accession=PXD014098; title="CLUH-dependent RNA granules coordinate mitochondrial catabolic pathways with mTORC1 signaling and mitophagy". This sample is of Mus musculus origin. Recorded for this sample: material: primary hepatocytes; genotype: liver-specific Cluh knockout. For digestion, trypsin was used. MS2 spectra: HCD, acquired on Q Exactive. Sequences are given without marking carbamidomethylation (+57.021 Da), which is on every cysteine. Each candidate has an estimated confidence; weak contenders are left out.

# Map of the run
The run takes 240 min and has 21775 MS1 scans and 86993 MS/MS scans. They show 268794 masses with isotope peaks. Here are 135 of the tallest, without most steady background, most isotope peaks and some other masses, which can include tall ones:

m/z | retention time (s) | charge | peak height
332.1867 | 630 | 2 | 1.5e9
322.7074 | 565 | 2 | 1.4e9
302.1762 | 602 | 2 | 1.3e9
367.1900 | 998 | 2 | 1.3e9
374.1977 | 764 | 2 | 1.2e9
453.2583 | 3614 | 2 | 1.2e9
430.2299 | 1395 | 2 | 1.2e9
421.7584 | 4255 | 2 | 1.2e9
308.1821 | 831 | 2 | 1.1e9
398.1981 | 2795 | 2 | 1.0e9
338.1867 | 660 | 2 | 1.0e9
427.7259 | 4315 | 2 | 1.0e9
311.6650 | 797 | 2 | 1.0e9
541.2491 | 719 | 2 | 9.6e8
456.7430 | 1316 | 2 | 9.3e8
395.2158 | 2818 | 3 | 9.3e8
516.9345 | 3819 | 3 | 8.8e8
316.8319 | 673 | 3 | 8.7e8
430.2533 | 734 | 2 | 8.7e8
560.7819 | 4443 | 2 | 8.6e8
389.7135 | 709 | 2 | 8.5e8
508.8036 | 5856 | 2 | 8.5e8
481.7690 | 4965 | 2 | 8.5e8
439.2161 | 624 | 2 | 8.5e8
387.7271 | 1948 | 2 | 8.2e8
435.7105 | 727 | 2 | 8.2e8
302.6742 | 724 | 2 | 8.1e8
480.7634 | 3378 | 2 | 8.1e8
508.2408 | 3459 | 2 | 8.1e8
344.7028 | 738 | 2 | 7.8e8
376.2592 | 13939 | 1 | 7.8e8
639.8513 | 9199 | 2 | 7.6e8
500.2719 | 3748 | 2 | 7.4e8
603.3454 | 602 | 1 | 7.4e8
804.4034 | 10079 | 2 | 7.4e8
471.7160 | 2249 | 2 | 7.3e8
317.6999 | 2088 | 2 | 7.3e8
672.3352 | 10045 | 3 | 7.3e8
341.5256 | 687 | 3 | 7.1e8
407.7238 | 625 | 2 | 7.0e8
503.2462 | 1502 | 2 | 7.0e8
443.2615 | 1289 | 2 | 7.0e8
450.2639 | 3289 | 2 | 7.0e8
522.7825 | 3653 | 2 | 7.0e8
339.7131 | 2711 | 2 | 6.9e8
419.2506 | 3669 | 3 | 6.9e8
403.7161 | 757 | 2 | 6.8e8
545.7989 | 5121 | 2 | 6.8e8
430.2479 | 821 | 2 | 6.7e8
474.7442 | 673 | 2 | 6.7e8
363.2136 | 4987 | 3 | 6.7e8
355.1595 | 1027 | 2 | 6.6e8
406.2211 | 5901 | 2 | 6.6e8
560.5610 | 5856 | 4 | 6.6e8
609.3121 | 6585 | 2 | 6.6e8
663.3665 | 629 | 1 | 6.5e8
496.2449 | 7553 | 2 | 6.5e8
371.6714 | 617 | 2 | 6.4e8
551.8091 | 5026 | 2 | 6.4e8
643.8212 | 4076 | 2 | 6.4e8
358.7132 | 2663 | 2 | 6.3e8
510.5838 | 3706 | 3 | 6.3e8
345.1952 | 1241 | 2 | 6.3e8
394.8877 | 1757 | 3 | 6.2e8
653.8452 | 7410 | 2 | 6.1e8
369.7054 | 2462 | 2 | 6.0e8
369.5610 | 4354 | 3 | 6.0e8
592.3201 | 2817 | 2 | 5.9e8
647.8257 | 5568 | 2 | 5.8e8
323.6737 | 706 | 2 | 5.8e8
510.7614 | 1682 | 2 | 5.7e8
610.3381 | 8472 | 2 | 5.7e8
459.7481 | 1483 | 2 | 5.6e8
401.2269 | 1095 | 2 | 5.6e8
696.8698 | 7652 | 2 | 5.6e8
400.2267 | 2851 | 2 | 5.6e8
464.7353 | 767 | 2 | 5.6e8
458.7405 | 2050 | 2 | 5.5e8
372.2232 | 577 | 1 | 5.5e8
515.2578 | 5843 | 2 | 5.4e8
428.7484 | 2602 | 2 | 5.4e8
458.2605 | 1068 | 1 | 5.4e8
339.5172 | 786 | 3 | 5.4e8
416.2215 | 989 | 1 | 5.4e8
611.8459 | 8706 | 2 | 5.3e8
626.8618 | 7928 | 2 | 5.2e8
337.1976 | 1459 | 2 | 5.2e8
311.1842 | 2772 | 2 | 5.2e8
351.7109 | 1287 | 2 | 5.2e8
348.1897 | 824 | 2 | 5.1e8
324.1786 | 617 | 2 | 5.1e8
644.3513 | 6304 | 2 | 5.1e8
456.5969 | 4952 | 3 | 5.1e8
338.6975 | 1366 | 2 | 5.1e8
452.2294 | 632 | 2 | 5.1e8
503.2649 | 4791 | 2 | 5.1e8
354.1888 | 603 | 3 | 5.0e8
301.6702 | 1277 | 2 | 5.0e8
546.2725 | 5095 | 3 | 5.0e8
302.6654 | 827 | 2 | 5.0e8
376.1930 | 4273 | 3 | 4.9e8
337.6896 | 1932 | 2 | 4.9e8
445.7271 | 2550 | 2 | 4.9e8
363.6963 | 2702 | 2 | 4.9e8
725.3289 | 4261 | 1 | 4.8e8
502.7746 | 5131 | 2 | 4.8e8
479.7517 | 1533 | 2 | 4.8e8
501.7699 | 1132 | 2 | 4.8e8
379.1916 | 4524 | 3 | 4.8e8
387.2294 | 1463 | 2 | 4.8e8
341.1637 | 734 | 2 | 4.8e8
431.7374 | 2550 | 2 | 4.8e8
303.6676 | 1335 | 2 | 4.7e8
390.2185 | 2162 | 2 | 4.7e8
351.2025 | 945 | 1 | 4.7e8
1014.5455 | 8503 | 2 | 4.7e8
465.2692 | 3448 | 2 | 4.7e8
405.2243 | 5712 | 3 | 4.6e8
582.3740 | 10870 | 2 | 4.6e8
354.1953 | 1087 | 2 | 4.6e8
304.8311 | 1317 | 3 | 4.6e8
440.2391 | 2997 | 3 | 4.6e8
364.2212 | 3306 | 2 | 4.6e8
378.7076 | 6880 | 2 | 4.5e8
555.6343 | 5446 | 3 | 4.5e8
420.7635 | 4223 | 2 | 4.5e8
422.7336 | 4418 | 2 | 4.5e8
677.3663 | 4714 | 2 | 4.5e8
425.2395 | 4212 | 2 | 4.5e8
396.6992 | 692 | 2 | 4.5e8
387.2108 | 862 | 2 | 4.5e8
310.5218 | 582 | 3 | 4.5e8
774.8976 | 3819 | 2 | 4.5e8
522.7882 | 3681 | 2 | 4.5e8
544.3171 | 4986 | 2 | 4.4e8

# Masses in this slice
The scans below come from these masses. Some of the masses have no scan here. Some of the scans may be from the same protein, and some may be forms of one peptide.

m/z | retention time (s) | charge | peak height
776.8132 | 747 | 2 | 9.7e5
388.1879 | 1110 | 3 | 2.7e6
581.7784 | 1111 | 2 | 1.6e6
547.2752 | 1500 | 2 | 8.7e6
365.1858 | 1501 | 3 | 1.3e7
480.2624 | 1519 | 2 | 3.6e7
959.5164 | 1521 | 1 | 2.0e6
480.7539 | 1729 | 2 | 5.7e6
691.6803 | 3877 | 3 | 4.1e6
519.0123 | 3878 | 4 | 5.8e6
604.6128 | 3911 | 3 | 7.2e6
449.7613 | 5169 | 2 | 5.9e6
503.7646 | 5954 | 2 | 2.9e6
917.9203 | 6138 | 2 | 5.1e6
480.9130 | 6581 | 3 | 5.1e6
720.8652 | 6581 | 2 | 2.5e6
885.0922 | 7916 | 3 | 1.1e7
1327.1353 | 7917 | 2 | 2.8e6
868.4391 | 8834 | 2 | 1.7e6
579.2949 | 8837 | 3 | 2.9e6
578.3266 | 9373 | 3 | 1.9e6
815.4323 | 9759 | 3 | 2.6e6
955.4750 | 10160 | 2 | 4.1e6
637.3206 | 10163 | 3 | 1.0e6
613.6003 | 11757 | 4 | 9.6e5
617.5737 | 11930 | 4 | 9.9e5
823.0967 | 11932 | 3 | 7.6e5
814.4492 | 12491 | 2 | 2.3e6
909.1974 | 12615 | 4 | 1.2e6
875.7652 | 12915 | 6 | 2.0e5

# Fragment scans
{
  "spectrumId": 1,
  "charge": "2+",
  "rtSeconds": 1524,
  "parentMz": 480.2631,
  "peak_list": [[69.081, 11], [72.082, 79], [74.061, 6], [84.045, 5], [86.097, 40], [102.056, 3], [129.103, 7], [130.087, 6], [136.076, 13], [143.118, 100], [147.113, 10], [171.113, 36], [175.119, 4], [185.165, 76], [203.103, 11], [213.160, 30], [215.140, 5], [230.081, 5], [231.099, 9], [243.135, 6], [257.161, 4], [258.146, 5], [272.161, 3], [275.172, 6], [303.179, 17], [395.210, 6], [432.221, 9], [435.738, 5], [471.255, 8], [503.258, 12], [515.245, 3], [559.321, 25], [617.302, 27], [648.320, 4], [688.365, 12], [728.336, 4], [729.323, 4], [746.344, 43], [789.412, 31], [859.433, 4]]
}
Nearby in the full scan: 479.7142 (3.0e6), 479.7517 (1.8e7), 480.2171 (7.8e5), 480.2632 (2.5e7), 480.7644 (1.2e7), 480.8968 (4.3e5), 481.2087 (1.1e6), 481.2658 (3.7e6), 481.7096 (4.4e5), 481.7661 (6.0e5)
Peptide call: AVTEGNLQK - very strong
Annotated peaks: a2 = 143.118 | imm V = 72.082 | imm L/I = 86.097 | b2 = 171.113 | y7 = 789.412 | y5 = 559.321 | y6 = 688.365 | internal TE-CO = 203.103 | y1 = 147.113 | internal TE = 231.099 | parent-H2O^2 = 471.255 | y1-H2O = 129.103 | y2 = 275.172 | imm T = 74.061 | y7^2 = 395.210 | y1-NH3 = 130.087 | y2-NH3 = 258.146 | y8-H2O^2 = 435.738 | imm E-H2O = 84.045 | y2-H2O = 257.161 | b3 = 272.161 | imm E = 102.056

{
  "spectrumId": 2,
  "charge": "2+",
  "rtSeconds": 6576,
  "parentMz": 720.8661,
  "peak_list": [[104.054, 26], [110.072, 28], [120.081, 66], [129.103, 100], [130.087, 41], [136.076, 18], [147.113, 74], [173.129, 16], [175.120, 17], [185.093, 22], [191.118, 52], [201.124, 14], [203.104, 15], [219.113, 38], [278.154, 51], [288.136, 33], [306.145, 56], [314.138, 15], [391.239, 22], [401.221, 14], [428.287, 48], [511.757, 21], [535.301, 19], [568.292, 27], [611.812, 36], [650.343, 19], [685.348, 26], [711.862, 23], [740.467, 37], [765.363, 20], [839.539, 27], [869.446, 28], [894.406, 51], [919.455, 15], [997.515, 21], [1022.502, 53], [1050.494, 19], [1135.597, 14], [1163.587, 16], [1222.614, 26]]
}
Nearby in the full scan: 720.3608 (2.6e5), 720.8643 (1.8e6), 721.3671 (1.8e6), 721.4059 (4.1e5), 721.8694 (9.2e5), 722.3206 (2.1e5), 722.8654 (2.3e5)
Peptide call: AFSLKEDQMLMK - very strong
Annotated peaks: y1-H2O = 129.103 | y1 = 147.113 | imm F = 120.081 | b3 = 306.145 | y8 = 1022.502 | a2 = 191.118 | y7 = 894.406 | y2 = 278.154 | y1-NH3 = 130.087 | b2 = 219.113 | y10^2 = 611.812 | b3-H2O = 288.136 | y9^2 = 568.292 | y11^2 = 685.348 | y10 = 1222.614 | imm M = 104.054 | parent-H2O^2 = 711.862 | y3 = 391.239 | y8^2 = 511.757 | y6 = 765.363 | y5 = 650.343 | b9 = 1050.494 | internal SL-CO = 173.129 | b10 = 1163.587 | b8 = 919.455 | b4-H2O = 401.221 | y9 = 1135.597 | internal SL = 201.124

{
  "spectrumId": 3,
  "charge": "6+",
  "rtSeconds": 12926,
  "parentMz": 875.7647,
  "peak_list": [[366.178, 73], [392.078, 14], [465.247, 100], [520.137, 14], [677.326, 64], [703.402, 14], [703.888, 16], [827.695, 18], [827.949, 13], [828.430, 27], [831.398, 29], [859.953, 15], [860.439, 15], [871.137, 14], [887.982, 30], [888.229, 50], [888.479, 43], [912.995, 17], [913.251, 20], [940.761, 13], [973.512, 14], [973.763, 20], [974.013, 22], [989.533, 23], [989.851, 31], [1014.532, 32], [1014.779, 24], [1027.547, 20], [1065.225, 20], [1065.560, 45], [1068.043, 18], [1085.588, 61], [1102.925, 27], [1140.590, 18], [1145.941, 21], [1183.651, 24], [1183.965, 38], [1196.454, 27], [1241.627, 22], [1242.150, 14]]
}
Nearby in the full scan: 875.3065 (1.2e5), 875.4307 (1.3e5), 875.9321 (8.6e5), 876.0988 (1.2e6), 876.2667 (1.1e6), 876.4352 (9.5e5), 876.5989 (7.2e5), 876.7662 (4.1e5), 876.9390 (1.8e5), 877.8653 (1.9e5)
Peptide call: none found

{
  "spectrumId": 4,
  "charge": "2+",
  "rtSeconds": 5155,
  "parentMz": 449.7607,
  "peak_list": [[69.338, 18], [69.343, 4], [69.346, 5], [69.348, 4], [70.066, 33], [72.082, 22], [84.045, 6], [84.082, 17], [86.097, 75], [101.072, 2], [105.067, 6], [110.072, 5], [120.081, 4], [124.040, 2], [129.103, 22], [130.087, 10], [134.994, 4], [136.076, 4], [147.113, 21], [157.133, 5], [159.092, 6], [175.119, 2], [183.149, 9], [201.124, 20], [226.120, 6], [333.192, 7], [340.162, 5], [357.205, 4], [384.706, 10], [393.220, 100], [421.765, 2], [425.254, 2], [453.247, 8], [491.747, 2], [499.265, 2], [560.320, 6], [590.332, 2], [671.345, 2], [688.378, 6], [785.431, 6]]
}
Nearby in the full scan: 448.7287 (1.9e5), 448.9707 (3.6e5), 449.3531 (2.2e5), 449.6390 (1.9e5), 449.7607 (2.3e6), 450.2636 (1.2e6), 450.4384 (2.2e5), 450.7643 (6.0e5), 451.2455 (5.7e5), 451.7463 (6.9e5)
Peptide call: LPQNIWK - very strong
Annotated peaks: y6^2 = 393.220 | imm L/I = 86.097 | imm P = 70.066 | y1-H2O = 129.103 | y1 = 147.113 | imm K-NH3 = 84.082 | y6-NH3^2 = 384.706 | y1-NH3 = 130.087 | a2 = 183.149 | b4 = 453.247 | y2 = 333.192 | internal PQ = 226.120 | y6 = 785.431 | y5 = 688.378 | imm Q-NH3 = 84.045 | y4 = 560.320 | imm W = 159.092 | internal PQN = 340.162 | a4 = 425.254 | imm Q = 101.072

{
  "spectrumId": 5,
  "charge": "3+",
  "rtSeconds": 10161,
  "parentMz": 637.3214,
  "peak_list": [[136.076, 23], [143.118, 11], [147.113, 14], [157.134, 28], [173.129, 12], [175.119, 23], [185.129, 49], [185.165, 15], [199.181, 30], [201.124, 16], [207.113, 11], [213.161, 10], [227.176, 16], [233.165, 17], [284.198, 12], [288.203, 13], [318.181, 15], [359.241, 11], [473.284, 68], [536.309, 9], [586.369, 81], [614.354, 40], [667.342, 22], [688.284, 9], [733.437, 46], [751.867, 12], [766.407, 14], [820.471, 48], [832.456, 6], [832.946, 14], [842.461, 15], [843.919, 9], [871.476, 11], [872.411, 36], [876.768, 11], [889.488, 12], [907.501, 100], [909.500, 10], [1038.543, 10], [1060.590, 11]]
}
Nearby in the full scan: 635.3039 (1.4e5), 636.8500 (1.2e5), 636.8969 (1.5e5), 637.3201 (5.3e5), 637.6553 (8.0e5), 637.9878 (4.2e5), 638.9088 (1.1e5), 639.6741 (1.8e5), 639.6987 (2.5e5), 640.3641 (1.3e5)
Peptide call: IAVTGDSGNGMSSFINALR - very strong
Annotated peaks: y8 = 907.501 | y5 = 586.369 | y4 = 473.284 | b2 = 185.129 | y7 = 820.471 | y6 = 733.437 | b10 = 872.411 | a2 = 157.134 | y1 = 175.119 | internal VT = 201.124 | y2 = 288.203 | internal VT-CO = 173.129 | b3 = 284.198 | y8-H2O = 889.488 | y3 = 359.241 | y9 = 1038.543

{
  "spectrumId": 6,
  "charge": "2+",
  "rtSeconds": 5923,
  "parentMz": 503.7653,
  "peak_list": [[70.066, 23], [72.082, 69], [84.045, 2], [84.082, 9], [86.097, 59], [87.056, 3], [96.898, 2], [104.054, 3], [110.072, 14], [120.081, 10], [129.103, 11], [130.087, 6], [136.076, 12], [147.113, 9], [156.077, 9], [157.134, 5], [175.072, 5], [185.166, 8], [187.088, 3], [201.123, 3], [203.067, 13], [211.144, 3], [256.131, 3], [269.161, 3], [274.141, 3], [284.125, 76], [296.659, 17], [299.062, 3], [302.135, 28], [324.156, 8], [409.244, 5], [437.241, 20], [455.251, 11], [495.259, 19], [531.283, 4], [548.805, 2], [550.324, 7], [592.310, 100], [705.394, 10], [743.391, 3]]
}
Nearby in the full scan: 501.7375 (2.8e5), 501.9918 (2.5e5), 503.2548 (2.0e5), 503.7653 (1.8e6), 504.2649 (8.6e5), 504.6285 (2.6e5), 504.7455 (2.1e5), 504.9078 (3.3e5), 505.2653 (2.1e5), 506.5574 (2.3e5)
Peptide call: DSVLPPEIH - very strong
Annotated peaks: y5 = 592.310 | b3-H2O = 284.125 | imm V = 72.082 | imm L/I = 86.097 | b3 = 302.135 | imm P = 70.066 | y8-H2O^2 = 437.241 | y4 = 495.259 | y5^2 = 296.659 | imm H = 110.072 | b2 = 203.067 | y6 = 705.394 | y1 = 156.077 | internal PPE = 324.156 | a2 = 175.072 | y2 = 269.161 | a3 = 274.141 | internal LP = 211.144 | imm E-H2O = 84.045

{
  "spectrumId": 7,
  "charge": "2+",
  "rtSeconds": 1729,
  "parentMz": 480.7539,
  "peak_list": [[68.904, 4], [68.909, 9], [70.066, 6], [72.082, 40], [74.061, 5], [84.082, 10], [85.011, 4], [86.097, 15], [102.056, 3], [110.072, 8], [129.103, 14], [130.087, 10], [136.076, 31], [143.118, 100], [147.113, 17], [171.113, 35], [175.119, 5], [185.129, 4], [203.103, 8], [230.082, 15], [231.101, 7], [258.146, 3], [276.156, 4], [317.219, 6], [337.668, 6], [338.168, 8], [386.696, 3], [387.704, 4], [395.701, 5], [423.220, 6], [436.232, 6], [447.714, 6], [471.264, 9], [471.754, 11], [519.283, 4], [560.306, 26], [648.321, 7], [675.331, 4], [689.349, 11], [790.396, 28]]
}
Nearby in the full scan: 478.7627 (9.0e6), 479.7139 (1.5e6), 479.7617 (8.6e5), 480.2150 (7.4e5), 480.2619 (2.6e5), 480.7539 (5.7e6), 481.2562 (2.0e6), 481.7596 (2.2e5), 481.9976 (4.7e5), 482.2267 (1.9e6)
Against scan 1, the neutral mass is about 0.98 Da heavier. The peaks in common include that scan's b2 and y1. Shifted by that mass, divided by the ion's charge: that scan's y2 to 276.156, y5 to 560.306, y6 to 689.349, y7 to 790.396, y7^2 to 395.701.
Peptide call: AVTEGNLQ(deam)K - very strong
Annotated peaks: a2 = 143.118 | imm V = 72.082 | b2 = 171.113 | y7 = 790.396 | y5 = 560.306 | y1 = 147.113 | imm L/I = 86.097 | y1-H2O = 129.103 | parent-H2O^2 = 471.754 | y6 = 689.349 | imm K-NH3 = 84.082 | y1-NH3 = 130.087 | y8-H2O^2 = 436.232 | y7^2 = 395.701 | imm T = 74.061 | y2 = 276.156 | y2-H2O = 258.146 | y7-H2O^2 = 386.696 | imm E = 102.056

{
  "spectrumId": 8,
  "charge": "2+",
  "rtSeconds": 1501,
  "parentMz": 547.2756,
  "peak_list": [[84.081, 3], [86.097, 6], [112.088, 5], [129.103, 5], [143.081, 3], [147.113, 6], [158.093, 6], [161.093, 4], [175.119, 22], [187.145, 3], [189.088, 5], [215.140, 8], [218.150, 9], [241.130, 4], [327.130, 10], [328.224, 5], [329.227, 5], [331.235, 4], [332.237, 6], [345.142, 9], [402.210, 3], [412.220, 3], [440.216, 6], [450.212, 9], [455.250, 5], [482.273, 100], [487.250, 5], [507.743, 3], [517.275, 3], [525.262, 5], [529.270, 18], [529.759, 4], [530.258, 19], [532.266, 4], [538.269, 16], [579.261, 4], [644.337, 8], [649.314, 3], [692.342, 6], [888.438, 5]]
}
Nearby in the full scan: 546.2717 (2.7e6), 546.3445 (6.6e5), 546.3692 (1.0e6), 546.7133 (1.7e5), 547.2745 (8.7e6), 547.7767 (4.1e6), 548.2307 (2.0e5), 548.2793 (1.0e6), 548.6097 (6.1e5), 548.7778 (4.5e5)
Peptide call: STGRLEMGSR - very strong
Annotated peaks: y1 = 175.119 | parent-H2O^2 = 538.269 | y4 = 450.212 | b6 = 644.337 | imm L/I = 86.097 | y1-NH3 = 158.093 | y6 = 692.342 | y8-NH3 = 888.438 | b2 = 189.088 | imm R-NH3 = 112.088 | a2 = 161.093 | y5 = 579.261 | b4 = 402.210

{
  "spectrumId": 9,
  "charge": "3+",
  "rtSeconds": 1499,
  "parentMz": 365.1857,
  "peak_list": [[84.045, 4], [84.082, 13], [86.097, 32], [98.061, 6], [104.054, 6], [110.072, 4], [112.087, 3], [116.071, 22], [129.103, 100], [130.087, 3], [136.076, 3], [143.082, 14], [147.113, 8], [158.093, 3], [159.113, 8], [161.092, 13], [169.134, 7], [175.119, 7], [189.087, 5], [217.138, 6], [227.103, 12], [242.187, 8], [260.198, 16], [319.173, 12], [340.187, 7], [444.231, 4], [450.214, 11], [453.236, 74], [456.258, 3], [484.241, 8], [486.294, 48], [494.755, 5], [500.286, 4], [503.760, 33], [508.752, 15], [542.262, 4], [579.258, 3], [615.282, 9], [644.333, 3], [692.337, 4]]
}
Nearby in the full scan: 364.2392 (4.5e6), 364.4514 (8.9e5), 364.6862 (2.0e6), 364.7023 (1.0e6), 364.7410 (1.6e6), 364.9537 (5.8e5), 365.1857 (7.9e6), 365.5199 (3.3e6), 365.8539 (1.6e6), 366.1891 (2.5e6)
Same neutral mass as scan 8, in a different charge state and at about the same time. The peaks in common include that scan's b2, b6, y1, y4, y5 and y6.
Peptide call: STGRLEMGSR - very strong
Annotated peaks: y8^2 = 453.236 | y9^2 = 503.760 | imm L/I = 86.097 | a2 = 161.092 | y3 = 319.173 | y4 = 450.214 | y1 = 175.119 | imm M = 104.054 | b2 = 189.087 | y9-H2O^2 = 494.755 | y8-H2O^2 = 444.231 | imm E-H2O = 84.045 | y6 = 692.337 | internal GRLE = 456.258 | b6 = 644.333 | y5 = 579.258 | y1-NH3 = 158.093 | imm R-NH3 = 112.087

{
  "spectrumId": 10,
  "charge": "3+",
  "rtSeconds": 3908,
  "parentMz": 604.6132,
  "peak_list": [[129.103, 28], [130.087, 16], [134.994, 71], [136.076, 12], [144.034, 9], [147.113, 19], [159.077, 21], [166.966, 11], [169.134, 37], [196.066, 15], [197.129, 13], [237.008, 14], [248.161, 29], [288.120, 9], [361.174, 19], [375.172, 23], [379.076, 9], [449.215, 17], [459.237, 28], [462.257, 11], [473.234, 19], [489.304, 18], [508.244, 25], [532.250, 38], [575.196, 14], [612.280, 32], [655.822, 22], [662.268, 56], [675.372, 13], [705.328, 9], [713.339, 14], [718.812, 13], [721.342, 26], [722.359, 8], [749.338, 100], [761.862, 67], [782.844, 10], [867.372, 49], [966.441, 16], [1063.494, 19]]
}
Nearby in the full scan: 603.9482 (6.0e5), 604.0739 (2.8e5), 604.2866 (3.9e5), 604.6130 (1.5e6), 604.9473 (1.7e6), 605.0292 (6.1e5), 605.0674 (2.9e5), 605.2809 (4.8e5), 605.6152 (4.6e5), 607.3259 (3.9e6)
Peptide call: no reliable match

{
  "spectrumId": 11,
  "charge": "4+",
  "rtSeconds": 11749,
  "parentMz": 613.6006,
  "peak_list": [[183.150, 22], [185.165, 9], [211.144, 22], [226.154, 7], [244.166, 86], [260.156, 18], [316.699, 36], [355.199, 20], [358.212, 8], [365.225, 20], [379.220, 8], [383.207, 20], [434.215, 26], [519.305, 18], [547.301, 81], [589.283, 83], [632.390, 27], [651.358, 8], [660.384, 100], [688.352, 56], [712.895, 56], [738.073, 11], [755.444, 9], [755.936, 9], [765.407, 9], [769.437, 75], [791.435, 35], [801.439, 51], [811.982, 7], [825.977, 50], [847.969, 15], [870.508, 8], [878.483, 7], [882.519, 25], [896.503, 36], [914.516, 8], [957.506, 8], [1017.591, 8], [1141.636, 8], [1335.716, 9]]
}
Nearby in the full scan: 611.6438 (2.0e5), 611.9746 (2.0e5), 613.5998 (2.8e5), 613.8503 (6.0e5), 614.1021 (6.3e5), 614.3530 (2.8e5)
Peptide call: YRNLLPLFVGHNLLLVSEEPK - very strong
Annotated peaks: b5 = 660.384 | y2 = 244.166 | y5 = 589.283 | b4 = 547.301 | b13^2 = 769.437 | b12^2 = 712.895 | y6 = 688.352 | y7 = 801.439 | b14^2 = 825.977 | y16^2 = 896.503 | y14^2 = 791.435 | a5 = 632.390 | b3 = 434.215 | b15^2 = 882.519 | internal LP-CO = 183.150 | internal LP = 211.144 | y3-H2O = 355.199 | a4 = 519.305 | y15^2 = 847.969 | y12 = 1335.716 | y8 = 914.516 | b7 = 870.508 | y10 = 1141.636 | b8 = 1017.591 | internal PLF = 358.212 | b6^2 = 379.220 | internal PLFVGH = 651.358 | y2-H2O = 226.154

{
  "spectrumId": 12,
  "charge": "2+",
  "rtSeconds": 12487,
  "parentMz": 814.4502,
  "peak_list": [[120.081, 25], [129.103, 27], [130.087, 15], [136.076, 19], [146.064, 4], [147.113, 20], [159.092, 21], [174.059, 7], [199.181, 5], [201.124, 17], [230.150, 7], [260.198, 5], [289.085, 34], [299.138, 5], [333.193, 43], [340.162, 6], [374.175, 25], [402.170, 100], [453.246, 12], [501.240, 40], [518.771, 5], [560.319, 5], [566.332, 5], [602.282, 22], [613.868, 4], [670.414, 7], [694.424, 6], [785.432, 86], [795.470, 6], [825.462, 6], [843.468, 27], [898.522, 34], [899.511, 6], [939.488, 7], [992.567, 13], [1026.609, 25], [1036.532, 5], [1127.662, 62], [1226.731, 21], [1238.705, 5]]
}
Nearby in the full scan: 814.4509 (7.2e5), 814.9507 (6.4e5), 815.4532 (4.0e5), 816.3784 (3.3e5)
Compared with scan 4, this peptide measures about 729.38 Da heavier. Shared peaks include scan 4's y1, y2, y4 and y6.
Peptide call: (ac)-MDLVTKLPQNIWK - very strong
Annotated peaks: b3 = 402.170 | y6 = 785.432 | y9 = 1127.662 | y2 = 333.193 | b4 = 501.240 | b2 = 289.085 | y7 = 898.522 | y1-H2O = 129.103 | b7 = 843.468 | y8 = 1026.609 | a3 = 374.175 | b5 = 602.282 | imm W = 159.092 | y10 = 1226.731 | y1 = 147.113 | internal VT = 201.124 | y1-NH3 = 130.087 | internal LPQN = 453.246 | b1 = 174.059 | internal TK = 230.150 | y11^2 = 670.414 | b7-H2O = 825.462 | internal PQN = 340.162 | y4 = 560.319 | a1 = 146.064 | y10^2 = 613.868

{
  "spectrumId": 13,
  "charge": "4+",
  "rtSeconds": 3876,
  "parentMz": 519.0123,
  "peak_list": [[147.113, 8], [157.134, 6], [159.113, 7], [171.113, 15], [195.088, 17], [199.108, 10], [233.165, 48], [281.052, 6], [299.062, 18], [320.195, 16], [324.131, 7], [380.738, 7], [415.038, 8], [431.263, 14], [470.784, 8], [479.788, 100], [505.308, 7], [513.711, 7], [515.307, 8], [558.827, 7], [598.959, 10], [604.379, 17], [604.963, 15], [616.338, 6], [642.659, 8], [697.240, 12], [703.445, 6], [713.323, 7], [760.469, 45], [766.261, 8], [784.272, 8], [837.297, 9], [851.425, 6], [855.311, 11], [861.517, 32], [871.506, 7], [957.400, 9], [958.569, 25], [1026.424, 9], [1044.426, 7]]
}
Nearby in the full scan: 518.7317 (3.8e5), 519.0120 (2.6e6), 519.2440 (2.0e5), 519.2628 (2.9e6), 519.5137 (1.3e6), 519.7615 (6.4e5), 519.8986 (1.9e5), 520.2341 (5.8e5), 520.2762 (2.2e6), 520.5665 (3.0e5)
Peptide call: FIGHEEEDSAPTGVVRTTK - very strong
Annotated peaks: y9^2 = 479.788 | a2 = 233.165 | y7 = 760.469 | y8 = 861.517 | y9 = 958.569 | internal GH = 195.088 | y5 = 604.379 | y9^3 = 320.195 | y17^3 = 604.963 | internal IG = 171.113 | y8^2 = 431.263 | internal PT = 199.108 | b9-H2O = 1026.424 | b8 = 957.400 | y1 = 147.113 | y10^2 = 515.307 | y9-H2O^2 = 470.784 | y18^3 = 642.659 | y7^2 = 380.738 | b9 = 1044.426 | y11^2 = 558.827 | internal GHE = 324.131 | b9-H2O^2 = 513.711 | b6 = 713.323 | y4 = 505.308 | y12^2 = 616.338 | y6 = 703.445

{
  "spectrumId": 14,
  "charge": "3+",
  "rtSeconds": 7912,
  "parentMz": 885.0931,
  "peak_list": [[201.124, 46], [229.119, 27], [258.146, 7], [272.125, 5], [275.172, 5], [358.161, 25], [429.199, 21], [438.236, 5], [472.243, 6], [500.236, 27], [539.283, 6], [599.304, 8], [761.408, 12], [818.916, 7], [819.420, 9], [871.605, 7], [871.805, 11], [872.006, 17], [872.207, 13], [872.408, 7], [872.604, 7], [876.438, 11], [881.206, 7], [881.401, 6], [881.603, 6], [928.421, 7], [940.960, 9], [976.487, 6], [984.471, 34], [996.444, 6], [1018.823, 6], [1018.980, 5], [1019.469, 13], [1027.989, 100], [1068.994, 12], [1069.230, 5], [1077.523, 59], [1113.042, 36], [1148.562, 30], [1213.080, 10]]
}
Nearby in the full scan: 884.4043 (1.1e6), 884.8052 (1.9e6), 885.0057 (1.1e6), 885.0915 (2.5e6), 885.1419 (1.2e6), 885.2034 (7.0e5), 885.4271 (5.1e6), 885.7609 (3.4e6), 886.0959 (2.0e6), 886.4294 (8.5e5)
Peptide call: DLEAAVSSEDDTANLERGLQTYQK - very strong
Annotated peaks: y18^2 = 1027.989 | y19^2 = 1077.523 | a2 = 201.124 | y20^2 = 1113.042 | y17^2 = 984.471 | y21^2 = 1148.562 | b5 = 500.236 | b2 = 229.119 | b3 = 358.161 | b4 = 429.199 | y18-NH3^2 = 1019.469 | y13^2 = 761.408 | y15^2 = 876.438 | y22^2 = 1213.080 | y16^2 = 940.960 | y14^2 M+1 = 819.420 | b6 = 599.304 | y14^2 = 818.916 | y2-NH3 = 258.146 | b18-H2O^2 = 928.421 | a5 = 472.243 | y4 = 539.283 | y18-H2O^2 = 1018.980 | y3 = 438.236 | y2 = 275.172 | internal EAA = 272.125

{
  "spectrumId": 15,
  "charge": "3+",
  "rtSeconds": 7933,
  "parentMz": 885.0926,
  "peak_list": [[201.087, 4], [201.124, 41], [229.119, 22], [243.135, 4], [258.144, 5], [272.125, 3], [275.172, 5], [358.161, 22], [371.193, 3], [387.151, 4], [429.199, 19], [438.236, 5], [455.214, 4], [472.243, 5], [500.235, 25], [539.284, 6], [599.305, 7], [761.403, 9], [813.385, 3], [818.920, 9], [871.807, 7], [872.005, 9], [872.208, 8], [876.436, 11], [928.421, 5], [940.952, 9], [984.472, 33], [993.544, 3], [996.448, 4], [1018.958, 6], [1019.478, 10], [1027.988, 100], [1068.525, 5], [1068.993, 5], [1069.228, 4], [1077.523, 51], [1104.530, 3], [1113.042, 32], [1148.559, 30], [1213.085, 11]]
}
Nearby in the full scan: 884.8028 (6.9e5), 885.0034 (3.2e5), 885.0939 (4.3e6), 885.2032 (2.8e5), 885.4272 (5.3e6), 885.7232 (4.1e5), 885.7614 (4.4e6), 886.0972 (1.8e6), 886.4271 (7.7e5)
The same precursor as scan 14 and at about the same time. The peaks in common include that scan's y15^2, y16^2, y17^2, y18^2, y19^2, y20^2, y21^2 and y22^2.
Peptide call: DLEAAVSSEDDTANLERGLQTYQK - very strong
Annotated peaks: y18^2 = 1027.988 | y19^2 = 1077.523 | a2 = 201.124 | y17^2 = 984.472 | y20^2 = 1113.042 | y21^2 = 1148.559 | b5 = 500.235 | b2 = 229.119 | b3 = 358.161 | b4 = 429.199 | y22^2 = 1213.085 | y15^2 = 876.436 | y18-NH3^2 = 1019.478 | y13^2 = 761.403 | y16^2 = 940.952 | y14^2 = 818.920 | b6 = 599.305 | y4 = 539.284 | y2-NH3 = 258.144 | a5 = 472.243 | y19-H2O^2 = 1068.525 | b18-H2O^2 = 928.421 | y3 = 438.236 | y2 = 275.172 | internal EA = 201.087 | internal LE = 243.135 | y20-NH3^2 = 1104.530 | y8 = 993.544 | internal EAAV = 371.193 | internal EAA = 272.125

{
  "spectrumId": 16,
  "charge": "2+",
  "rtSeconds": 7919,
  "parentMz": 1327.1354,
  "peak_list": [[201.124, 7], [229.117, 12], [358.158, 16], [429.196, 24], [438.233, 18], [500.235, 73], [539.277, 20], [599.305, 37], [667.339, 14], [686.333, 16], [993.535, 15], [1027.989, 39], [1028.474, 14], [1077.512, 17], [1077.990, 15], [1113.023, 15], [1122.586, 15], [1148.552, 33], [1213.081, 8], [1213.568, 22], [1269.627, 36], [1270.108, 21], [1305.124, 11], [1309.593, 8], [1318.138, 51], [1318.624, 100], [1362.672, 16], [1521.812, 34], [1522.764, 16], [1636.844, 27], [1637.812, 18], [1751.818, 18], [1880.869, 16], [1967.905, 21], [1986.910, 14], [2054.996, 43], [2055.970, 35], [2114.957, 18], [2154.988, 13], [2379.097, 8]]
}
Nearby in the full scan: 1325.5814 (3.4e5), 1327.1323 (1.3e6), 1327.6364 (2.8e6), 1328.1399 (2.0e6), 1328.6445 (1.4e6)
The same neutral mass as scan 15, in a different charge state and at about the same time. The peaks in common include scan 15's y3, y4, y8, y18^2, y19^2, y20^2, y21^2 and y22^2.
Peptide call: DLEAAVSSEDDTANLERGLQTYQK - very strong
Annotated peaks: parent-NH3^2 = 1318.624 | b5 = 500.235 | parent-H2O^2 = 1318.138 | y18 = 2054.996 | y18^2 = 1027.989 | b6 = 599.305 | y23^2 = 1269.627 | y13 = 1521.812 | y21^2 = 1148.552 | y14 = 1636.844 | b4 = 429.196 | y17 = 1967.905 | y4 = 539.277 | y3 = 438.233 | b20 = 2114.957 | y19^2 = 1077.512 | y16 = 1880.869 | b7 = 686.333 | b3 = 358.158 | y8 = 993.535 | y9 = 1122.586 | y20^2 = 1113.023 | b19 = 1986.910 | y5 = 667.339 | b2 = 229.117 | b22 = 2379.097 | y22^2 = 1213.081 | a2 = 201.124

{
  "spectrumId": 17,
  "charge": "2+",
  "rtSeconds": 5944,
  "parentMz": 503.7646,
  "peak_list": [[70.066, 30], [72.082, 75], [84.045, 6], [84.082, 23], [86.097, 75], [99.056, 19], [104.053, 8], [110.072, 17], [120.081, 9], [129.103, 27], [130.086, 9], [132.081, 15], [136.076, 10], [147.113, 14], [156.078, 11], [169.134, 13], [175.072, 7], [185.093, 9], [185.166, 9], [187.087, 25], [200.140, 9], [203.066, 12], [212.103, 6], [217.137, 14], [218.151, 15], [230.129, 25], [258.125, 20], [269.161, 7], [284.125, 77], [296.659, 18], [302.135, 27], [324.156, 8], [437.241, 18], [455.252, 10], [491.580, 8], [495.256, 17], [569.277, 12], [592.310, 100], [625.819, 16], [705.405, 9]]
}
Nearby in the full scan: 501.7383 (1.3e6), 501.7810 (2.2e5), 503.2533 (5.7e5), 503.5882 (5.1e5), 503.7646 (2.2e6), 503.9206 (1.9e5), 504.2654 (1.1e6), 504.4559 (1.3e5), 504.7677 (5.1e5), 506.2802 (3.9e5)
The same precursor as scan 6 and at about the same time. Recurring here: scan 6's b2, b3, y1, y2, y4, y5 and y5^2.
Peptide call: DSVLPPEIH - very strong
Annotated peaks: y5 = 592.310 | b3-H2O = 284.125 | imm V = 72.082 | imm L/I = 86.097 | imm P = 70.066 | b3 = 302.135 | y8-H2O^2 = 437.241 | y5^2 = 296.659 | y4 = 495.256 | imm H = 110.072 | b2 = 203.066 | y1 = 156.078 | internal PPE = 324.156 | a2 = 175.072 | y2 = 269.161 | imm E-H2O = 84.045

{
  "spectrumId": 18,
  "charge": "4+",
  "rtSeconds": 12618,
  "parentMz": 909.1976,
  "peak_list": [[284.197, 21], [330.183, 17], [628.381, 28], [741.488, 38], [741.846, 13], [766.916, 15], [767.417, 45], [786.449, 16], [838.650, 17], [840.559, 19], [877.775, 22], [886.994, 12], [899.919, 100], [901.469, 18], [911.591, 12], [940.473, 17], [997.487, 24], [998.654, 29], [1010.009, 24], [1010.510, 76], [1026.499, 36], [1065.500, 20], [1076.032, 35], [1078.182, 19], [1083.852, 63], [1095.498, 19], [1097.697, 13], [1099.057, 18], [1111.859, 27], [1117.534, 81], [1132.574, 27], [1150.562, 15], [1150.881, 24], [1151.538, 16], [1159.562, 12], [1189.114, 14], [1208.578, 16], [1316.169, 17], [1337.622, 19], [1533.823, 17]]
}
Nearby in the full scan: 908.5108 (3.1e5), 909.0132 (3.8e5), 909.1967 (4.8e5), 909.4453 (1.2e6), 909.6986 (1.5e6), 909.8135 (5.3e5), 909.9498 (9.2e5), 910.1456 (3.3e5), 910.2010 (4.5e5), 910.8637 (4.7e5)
Peptide call: IAVTGDSGNGMSSFINALRFIGHEEEDSAPTGVVR - strong
Annotated peaks: y32^3 = 1117.534 | y31^3 = 1083.852 | y29^3 = 1026.499 | y6 = 628.381 | y28^3 = 997.487 | y24^3 = 877.775 | b3 = 284.197 | y9 = 901.469 | y20^2 = 1099.057 | y26^3 = 940.473 | y24^2 = 1316.169 | y8 = 786.449 | y33^3 = 1150.562 | y14^2 = 741.846 | y11 = 1159.562
Probably mixed in: VDIDDHTDLAIEYEVSAVPTVLAIK/3 at m/z 909.48, with y7 = 741.488 | y8 = 840.559 | y9 = 911.591 | b10 = 1095.498 | y11 = 1097.697 | b11 = 1208.578 | b12 = 1337.622

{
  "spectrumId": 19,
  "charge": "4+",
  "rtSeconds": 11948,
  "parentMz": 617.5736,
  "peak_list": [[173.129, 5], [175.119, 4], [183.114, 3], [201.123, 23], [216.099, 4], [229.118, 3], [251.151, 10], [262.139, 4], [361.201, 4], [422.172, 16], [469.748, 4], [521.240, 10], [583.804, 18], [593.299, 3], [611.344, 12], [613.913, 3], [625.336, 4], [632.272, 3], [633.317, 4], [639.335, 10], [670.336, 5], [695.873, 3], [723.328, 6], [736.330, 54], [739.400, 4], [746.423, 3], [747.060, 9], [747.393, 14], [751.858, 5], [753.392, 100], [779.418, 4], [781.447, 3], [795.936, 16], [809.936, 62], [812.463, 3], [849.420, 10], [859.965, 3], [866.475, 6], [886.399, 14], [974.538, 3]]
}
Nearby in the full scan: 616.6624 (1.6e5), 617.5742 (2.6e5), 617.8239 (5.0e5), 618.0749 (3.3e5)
Peptide call: DIFSIRYRDPLEIISQVCDK - strong
Annotated peaks: b12^2 = 753.392 | b13^2 = 809.936 | y6 = 736.330 | a2 = 201.123 | b9^2 = 583.804 | y3 = 422.172 | y18^3 M+1 = 747.393 | y7 = 849.420 | y4 = 521.240 | y18^3 = 747.060 | b14^2 = 866.475 | y2 = 262.139 | internal SQ = 216.099 | y5-NH3 = 632.272 | b2 = 229.118

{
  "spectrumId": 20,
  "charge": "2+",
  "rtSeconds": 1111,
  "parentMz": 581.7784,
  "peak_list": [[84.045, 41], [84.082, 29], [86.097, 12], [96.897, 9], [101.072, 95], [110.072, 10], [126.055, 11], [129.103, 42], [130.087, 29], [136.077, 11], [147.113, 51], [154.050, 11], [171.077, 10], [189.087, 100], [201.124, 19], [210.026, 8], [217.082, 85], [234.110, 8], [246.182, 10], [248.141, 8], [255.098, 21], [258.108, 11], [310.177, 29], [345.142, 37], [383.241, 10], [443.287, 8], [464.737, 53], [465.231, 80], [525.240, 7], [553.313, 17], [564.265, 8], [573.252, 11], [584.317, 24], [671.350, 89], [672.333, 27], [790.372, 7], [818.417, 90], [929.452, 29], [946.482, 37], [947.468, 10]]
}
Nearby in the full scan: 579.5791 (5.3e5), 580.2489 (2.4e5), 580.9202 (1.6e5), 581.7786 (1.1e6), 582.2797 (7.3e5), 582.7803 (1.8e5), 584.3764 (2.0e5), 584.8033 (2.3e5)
Peptide call: SEQFSSNHVK - very strong
Annotated peaks: a2 = 189.087 | imm Q = 101.072 | y7 = 818.417 | y6 = 671.350 | b2 = 217.082 | y8-NH3^2 = 465.231 | y8-H2O^2 = 464.737 | y1 = 147.113 | y1-H2O = 129.103 | imm E-H2O = 84.045 | b3 = 345.142 | y8 = 946.482 | y1-NH3 = 130.087 | imm K-NH3 = 84.082 | y8-NH3 = 929.452 | y5 = 584.317 | internal EQ = 258.108 | y3 = 383.241 | y2 = 246.182 | imm H = 110.072

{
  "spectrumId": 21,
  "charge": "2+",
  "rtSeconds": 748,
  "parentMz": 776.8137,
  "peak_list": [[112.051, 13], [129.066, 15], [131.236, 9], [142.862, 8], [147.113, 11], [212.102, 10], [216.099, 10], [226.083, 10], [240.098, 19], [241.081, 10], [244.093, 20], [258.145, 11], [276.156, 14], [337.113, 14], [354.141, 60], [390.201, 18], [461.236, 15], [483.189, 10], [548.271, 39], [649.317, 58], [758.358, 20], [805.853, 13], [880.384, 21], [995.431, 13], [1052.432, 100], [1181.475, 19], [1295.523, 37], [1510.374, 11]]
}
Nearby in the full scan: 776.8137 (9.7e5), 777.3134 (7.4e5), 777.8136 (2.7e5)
Peptide call: EQNEGDCATSANEK - very strong
Annotated peaks: y10 = 1052.432 | b3-H2O = 354.141 | y6 = 649.317 | y5 = 548.271 | y12 = 1295.523 | y8 = 880.384 | internal NE = 244.093 | y11 = 1181.475 | b2-H2O = 240.098 | y3 = 390.201 | y4 = 461.236 | y2 = 276.156 | y1 = 147.113 | y2-H2O = 258.145 | b2-NH3 = 241.081 | b4-H2O = 483.189 | internal NE-CO = 216.099 | internal NE-H2O = 226.083

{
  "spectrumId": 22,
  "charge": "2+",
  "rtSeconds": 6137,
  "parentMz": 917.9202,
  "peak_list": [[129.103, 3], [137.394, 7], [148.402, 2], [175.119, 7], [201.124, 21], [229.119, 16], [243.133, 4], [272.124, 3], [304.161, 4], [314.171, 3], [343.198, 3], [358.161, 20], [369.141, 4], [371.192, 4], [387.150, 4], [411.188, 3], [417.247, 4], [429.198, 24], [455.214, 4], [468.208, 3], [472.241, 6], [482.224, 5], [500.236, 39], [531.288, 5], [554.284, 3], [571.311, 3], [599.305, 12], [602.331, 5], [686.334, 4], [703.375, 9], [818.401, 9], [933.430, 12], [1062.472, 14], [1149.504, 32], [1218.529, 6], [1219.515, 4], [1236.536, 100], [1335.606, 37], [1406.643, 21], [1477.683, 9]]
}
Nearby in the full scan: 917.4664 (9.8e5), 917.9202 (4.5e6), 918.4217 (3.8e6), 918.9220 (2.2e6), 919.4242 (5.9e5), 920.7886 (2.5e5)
Compared with scan 15, the neutral mass is about 818.43 Da lighter. The peaks in common include scan 15's b2, b3, b4, b5 and b6. Moved by the same mass: scan 15's y8 to 175.119 (y1 here).
Peptide call: DLEAAVSSEDDTANLER - very strong
Annotated peaks: y11 = 1236.536 | b5 = 500.236 | y12 = 1335.606 | y10 = 1149.504 | b4 = 429.198 | a2 = 201.124 | y13 = 1406.643 | b3 = 358.161 | b2 = 229.119 | y9 = 1062.472 | y8 = 933.430 | b6 = 599.305 | y6 = 703.375 | y14 = 1477.683 | y7 = 818.401 | y1 = 175.119 | a5 = 472.241 | y11-H2O = 1218.529 | y4 = 531.288 | y5 = 602.331 | b5-H2O = 482.224 | y3 = 417.247 | y2 = 304.161 | internal EAAV = 371.192 | b7 = 686.334 | y11-NH3 = 1219.515 | internal LE = 243.133 | internal EAA = 272.124 | internal LEA = 314.171 | a6 = 571.311 | b4-H2O = 411.188

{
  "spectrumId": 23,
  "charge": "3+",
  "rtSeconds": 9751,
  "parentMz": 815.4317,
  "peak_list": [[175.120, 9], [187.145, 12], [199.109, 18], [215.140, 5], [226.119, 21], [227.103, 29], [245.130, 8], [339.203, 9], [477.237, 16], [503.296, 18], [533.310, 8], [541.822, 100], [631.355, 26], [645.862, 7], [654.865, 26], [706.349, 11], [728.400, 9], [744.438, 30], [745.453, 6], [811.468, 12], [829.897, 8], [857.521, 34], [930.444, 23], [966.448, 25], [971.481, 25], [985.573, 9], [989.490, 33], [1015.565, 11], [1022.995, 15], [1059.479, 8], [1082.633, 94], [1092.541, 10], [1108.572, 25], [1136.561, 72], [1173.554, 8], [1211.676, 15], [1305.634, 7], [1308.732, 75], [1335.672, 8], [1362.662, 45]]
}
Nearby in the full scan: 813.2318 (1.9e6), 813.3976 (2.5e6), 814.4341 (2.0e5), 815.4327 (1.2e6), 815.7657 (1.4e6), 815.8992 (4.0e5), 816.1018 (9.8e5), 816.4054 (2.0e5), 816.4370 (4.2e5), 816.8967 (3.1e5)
Peptide call: LDRDLSTSTFPEPQLLQSIQR - very strong
Annotated peaks: y9^2 = 541.822 | y9 = 1082.633 | y11 = 1308.732 | b10 = 1136.561 | b12 = 1362.662 | y7 = 857.521 | b9 = 989.490 | y6 = 744.438 | internal PE = 227.103 | y5 = 631.355 | y11^2 = 654.865 | y19^2 = 1108.572 | internal PQ = 226.119 | internal PE-CO = 199.109 | y4 = 503.296 | y10 = 1211.676 | y8 = 985.573 | internal PQL = 339.203 | y1 = 175.120 | y12^2 = 728.400 | y9-NH3^2 = 533.310 | internal FP = 245.130 | y11-H2O^2 = 645.862

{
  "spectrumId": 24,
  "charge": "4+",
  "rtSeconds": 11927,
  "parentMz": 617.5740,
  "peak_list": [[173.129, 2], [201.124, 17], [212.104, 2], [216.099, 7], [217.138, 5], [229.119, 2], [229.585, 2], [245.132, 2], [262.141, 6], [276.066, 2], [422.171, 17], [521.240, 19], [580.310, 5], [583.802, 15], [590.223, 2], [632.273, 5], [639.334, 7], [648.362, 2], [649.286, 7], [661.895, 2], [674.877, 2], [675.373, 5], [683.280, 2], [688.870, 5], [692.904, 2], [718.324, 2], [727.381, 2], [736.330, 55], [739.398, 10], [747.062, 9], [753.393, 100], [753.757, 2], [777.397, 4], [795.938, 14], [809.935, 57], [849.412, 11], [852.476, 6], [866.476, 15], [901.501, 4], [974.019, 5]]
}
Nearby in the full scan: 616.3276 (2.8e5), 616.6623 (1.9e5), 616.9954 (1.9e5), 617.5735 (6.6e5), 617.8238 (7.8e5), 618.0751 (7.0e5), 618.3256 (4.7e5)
The same precursor as scan 19 and at about the same time. Recurring here: scan 19's b13^2, b14^2, y2, y3, y4, y6, y7 and y18^3.
Peptide call: DIFSIRYRDPLEIISQVCDK - very strong
Annotated peaks: b12^2 = 753.393 | b13^2 = 809.935 | y6 = 736.330 | y4 = 521.240 | y3 = 422.171 | a2 = 201.124 | b14^2 = 866.476 | b9^2 = 583.802 | y7 = 849.412 | y18^3 = 747.062 | internal SQ = 216.099 | y2 = 262.141 | y5-NH3 = 632.273 | b11^2 = 688.870 | b16^2 = 974.019 | b2 = 229.119 | internal CD = 276.066 | y6-H2O = 718.324

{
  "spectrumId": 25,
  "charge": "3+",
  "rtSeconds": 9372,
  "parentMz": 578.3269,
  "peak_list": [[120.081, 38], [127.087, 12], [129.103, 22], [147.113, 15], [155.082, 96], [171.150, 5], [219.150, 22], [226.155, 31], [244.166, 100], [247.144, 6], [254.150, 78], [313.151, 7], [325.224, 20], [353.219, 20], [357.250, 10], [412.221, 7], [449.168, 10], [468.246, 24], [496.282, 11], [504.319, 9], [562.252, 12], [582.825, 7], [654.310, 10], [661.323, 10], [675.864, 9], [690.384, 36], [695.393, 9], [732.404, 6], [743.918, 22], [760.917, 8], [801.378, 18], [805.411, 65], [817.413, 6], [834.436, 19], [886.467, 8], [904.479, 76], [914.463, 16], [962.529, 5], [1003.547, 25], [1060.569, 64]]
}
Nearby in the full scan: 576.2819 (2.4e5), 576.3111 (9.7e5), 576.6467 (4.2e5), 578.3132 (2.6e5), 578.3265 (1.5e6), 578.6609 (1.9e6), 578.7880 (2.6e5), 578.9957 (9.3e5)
Peptide call: VFPSQVLKPFLENSK - strong
Annotated peaks: imm F = 120.081 | y1-H2O = 129.103 | a2 = 219.150 | y13^2 = 743.918 | y7 = 834.436 | y1 = 147.113 | y13^3 = 496.282 | y12^2 = 695.393 | y7-NH3 = 817.413 | b2 = 247.144 | y8 = 962.529

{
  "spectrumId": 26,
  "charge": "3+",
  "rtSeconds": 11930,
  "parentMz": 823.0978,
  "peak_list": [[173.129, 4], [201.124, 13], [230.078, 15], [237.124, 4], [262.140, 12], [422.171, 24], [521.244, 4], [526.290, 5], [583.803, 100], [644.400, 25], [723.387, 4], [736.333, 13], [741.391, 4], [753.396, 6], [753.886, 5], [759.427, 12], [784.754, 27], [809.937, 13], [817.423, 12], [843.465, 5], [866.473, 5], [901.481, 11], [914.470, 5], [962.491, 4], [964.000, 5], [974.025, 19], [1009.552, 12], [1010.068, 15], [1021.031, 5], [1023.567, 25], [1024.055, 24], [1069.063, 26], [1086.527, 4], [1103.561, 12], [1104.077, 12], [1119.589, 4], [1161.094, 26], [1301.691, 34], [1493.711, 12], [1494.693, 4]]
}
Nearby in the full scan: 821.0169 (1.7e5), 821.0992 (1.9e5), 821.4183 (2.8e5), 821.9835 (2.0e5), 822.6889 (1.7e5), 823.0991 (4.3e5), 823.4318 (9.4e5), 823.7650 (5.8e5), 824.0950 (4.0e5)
The same neutral mass as scan 24, at another charge and at about the same time. Shared peaks include that scan's b12^2, b13^2, b14^2, b16^2, y2, y3, y4 and y6.
Peptide call: DIFSIRYRDPLEIISQVCDK - strong
Annotated peaks: b9^2 = 583.803 | y11 = 1301.691 | y19^3 = 784.754 | b19^2 = 1161.094 | b17^2 = 1023.567 | y3 = 422.171 | b16^2 = 974.025 | b13^2 = 809.937 | y6 = 736.333 | a2 = 201.124 | y2 = 262.140 | b18^2 = 1103.561 | parent-NH3^3 = 817.423 | b15-NH3^2 = 901.481 | b12^2 = 753.396 | b8^2 = 526.290 | b14^2 = 866.473 | y4 = 521.244 | y8 = 962.491

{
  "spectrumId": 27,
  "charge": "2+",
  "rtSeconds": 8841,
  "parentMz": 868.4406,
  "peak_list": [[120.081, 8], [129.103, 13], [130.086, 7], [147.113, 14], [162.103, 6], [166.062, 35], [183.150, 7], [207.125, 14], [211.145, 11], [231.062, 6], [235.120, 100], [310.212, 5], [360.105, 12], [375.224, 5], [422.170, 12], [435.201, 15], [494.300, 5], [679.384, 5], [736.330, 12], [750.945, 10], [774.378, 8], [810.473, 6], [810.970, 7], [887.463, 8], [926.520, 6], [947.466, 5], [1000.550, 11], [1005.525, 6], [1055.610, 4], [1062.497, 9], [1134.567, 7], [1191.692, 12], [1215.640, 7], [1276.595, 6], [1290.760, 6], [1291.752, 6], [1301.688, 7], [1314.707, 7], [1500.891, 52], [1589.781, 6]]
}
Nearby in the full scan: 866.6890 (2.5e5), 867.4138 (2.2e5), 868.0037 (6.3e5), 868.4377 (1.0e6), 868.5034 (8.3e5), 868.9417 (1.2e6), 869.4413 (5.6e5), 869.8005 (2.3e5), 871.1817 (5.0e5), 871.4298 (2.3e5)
Against scan 26, this peptide measures about 731.40 Da lighter. Recurring here: that scan's y3, y6 and y11.
Peptide call: YRDPLEIISQVCDK - very strong
Annotated peaks: b3 = 435.201 | y1 = 147.113 | y1-H2O = 129.103 | y3 = 422.170 | y6 = 736.330 | b8 = 1000.550 | b6 = 774.378 | b7 = 887.463 | y11 = 1301.688 | y1-NH3 = 130.086 | b11 = 1314.707 | b10 = 1215.640 | b13 = 1589.781

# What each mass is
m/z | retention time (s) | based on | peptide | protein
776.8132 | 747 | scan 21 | EQNEGDCATSANEK | Mrpl10
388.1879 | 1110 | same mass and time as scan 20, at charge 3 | SEQFSSNHVK | Igtp (or a close relative)
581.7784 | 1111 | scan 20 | SEQFSSNHVK | Igtp (or a close relative)
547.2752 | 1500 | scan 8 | STGRLEMGSR | Igtp
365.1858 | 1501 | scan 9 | STGRLEMGSR | Igtp
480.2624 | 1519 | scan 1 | AVTEGNLQK | Igtp
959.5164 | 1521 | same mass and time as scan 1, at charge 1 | AVTEGNLQK | Igtp
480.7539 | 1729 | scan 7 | AVTEGNLQ(deam)K | Igtp
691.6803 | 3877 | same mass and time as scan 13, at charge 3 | FIGHEEEDSAPTGVVRTTK | Igtp
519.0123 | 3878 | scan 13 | FIGHEEEDSAPTGVVRTTK | Igtp
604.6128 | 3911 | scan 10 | no label | -
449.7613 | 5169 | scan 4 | LPQNIWK | Igtp
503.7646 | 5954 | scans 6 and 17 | DSVLPPEIH | Igtp
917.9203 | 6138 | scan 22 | DLEAAVSSEDDTANLER | Igtp
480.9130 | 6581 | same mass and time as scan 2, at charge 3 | AFSLKEDQMLMK | Igtp
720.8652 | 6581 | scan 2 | AFSLKEDQMLMK | Igtp
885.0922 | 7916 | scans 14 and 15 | DLEAAVSSEDDTANLERGLQTYQK | Igtp
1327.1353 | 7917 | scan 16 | DLEAAVSSEDDTANLERGLQTYQK | Igtp
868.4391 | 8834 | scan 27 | YRDPLEIISQVCDK | Igtp
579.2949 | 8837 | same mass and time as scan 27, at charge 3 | YRDPLEIISQVCDK | Igtp
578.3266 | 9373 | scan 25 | VFPSQVLKPFLENSK | Mrpl10
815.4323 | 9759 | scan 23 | LDRDLSTSTFPEPQLLQSIQR | Igtp (or a close relative)
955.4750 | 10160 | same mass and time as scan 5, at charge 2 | IAVTGDSGNGMSSFINALR | Igtp (or a close relative)
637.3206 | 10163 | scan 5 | IAVTGDSGNGMSSFINALR | Igtp (or a close relative)
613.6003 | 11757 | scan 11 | YRNLLPLFVGHNLLLVSEEPK | Mrpl10
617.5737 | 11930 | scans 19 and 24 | DIFSIRYRDPLEIISQVCDK | Igtp
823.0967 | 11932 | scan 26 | DIFSIRYRDPLEIISQVCDK | Igtp
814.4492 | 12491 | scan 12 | (ac)-MDLVTKLPQNIWK | Igtp
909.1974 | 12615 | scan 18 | IAVTGDSGNGMSSFINALRFIGHEEEDSAPTGVVR | Igtp
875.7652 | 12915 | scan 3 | no label | -

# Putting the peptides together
- Scans 1, 2, 4, 5, 6, 7, 8, 9, 12, 13, 14, 15, 16, 17, 18, 19, 20, 22, 23, 24, 26 and 27: 15 peptides of Immunity-related GTPase family M protein 3 (Igtp, Q9DCE9). These scans cover residues 1-13, 60-68, 87-124, 173-182, 201-221, 260-279, 285-320, 335-344 and 415-423 of its 423 residues. 3 of the peptides could also come from a close relative.
- Scans 11, 21 and 25: 3 peptides of Large ribosomal subunit protein uL10m (Mrpl10, Q3TBW2). These scans cover residues 125-160 and 239-252 of its 262 residues.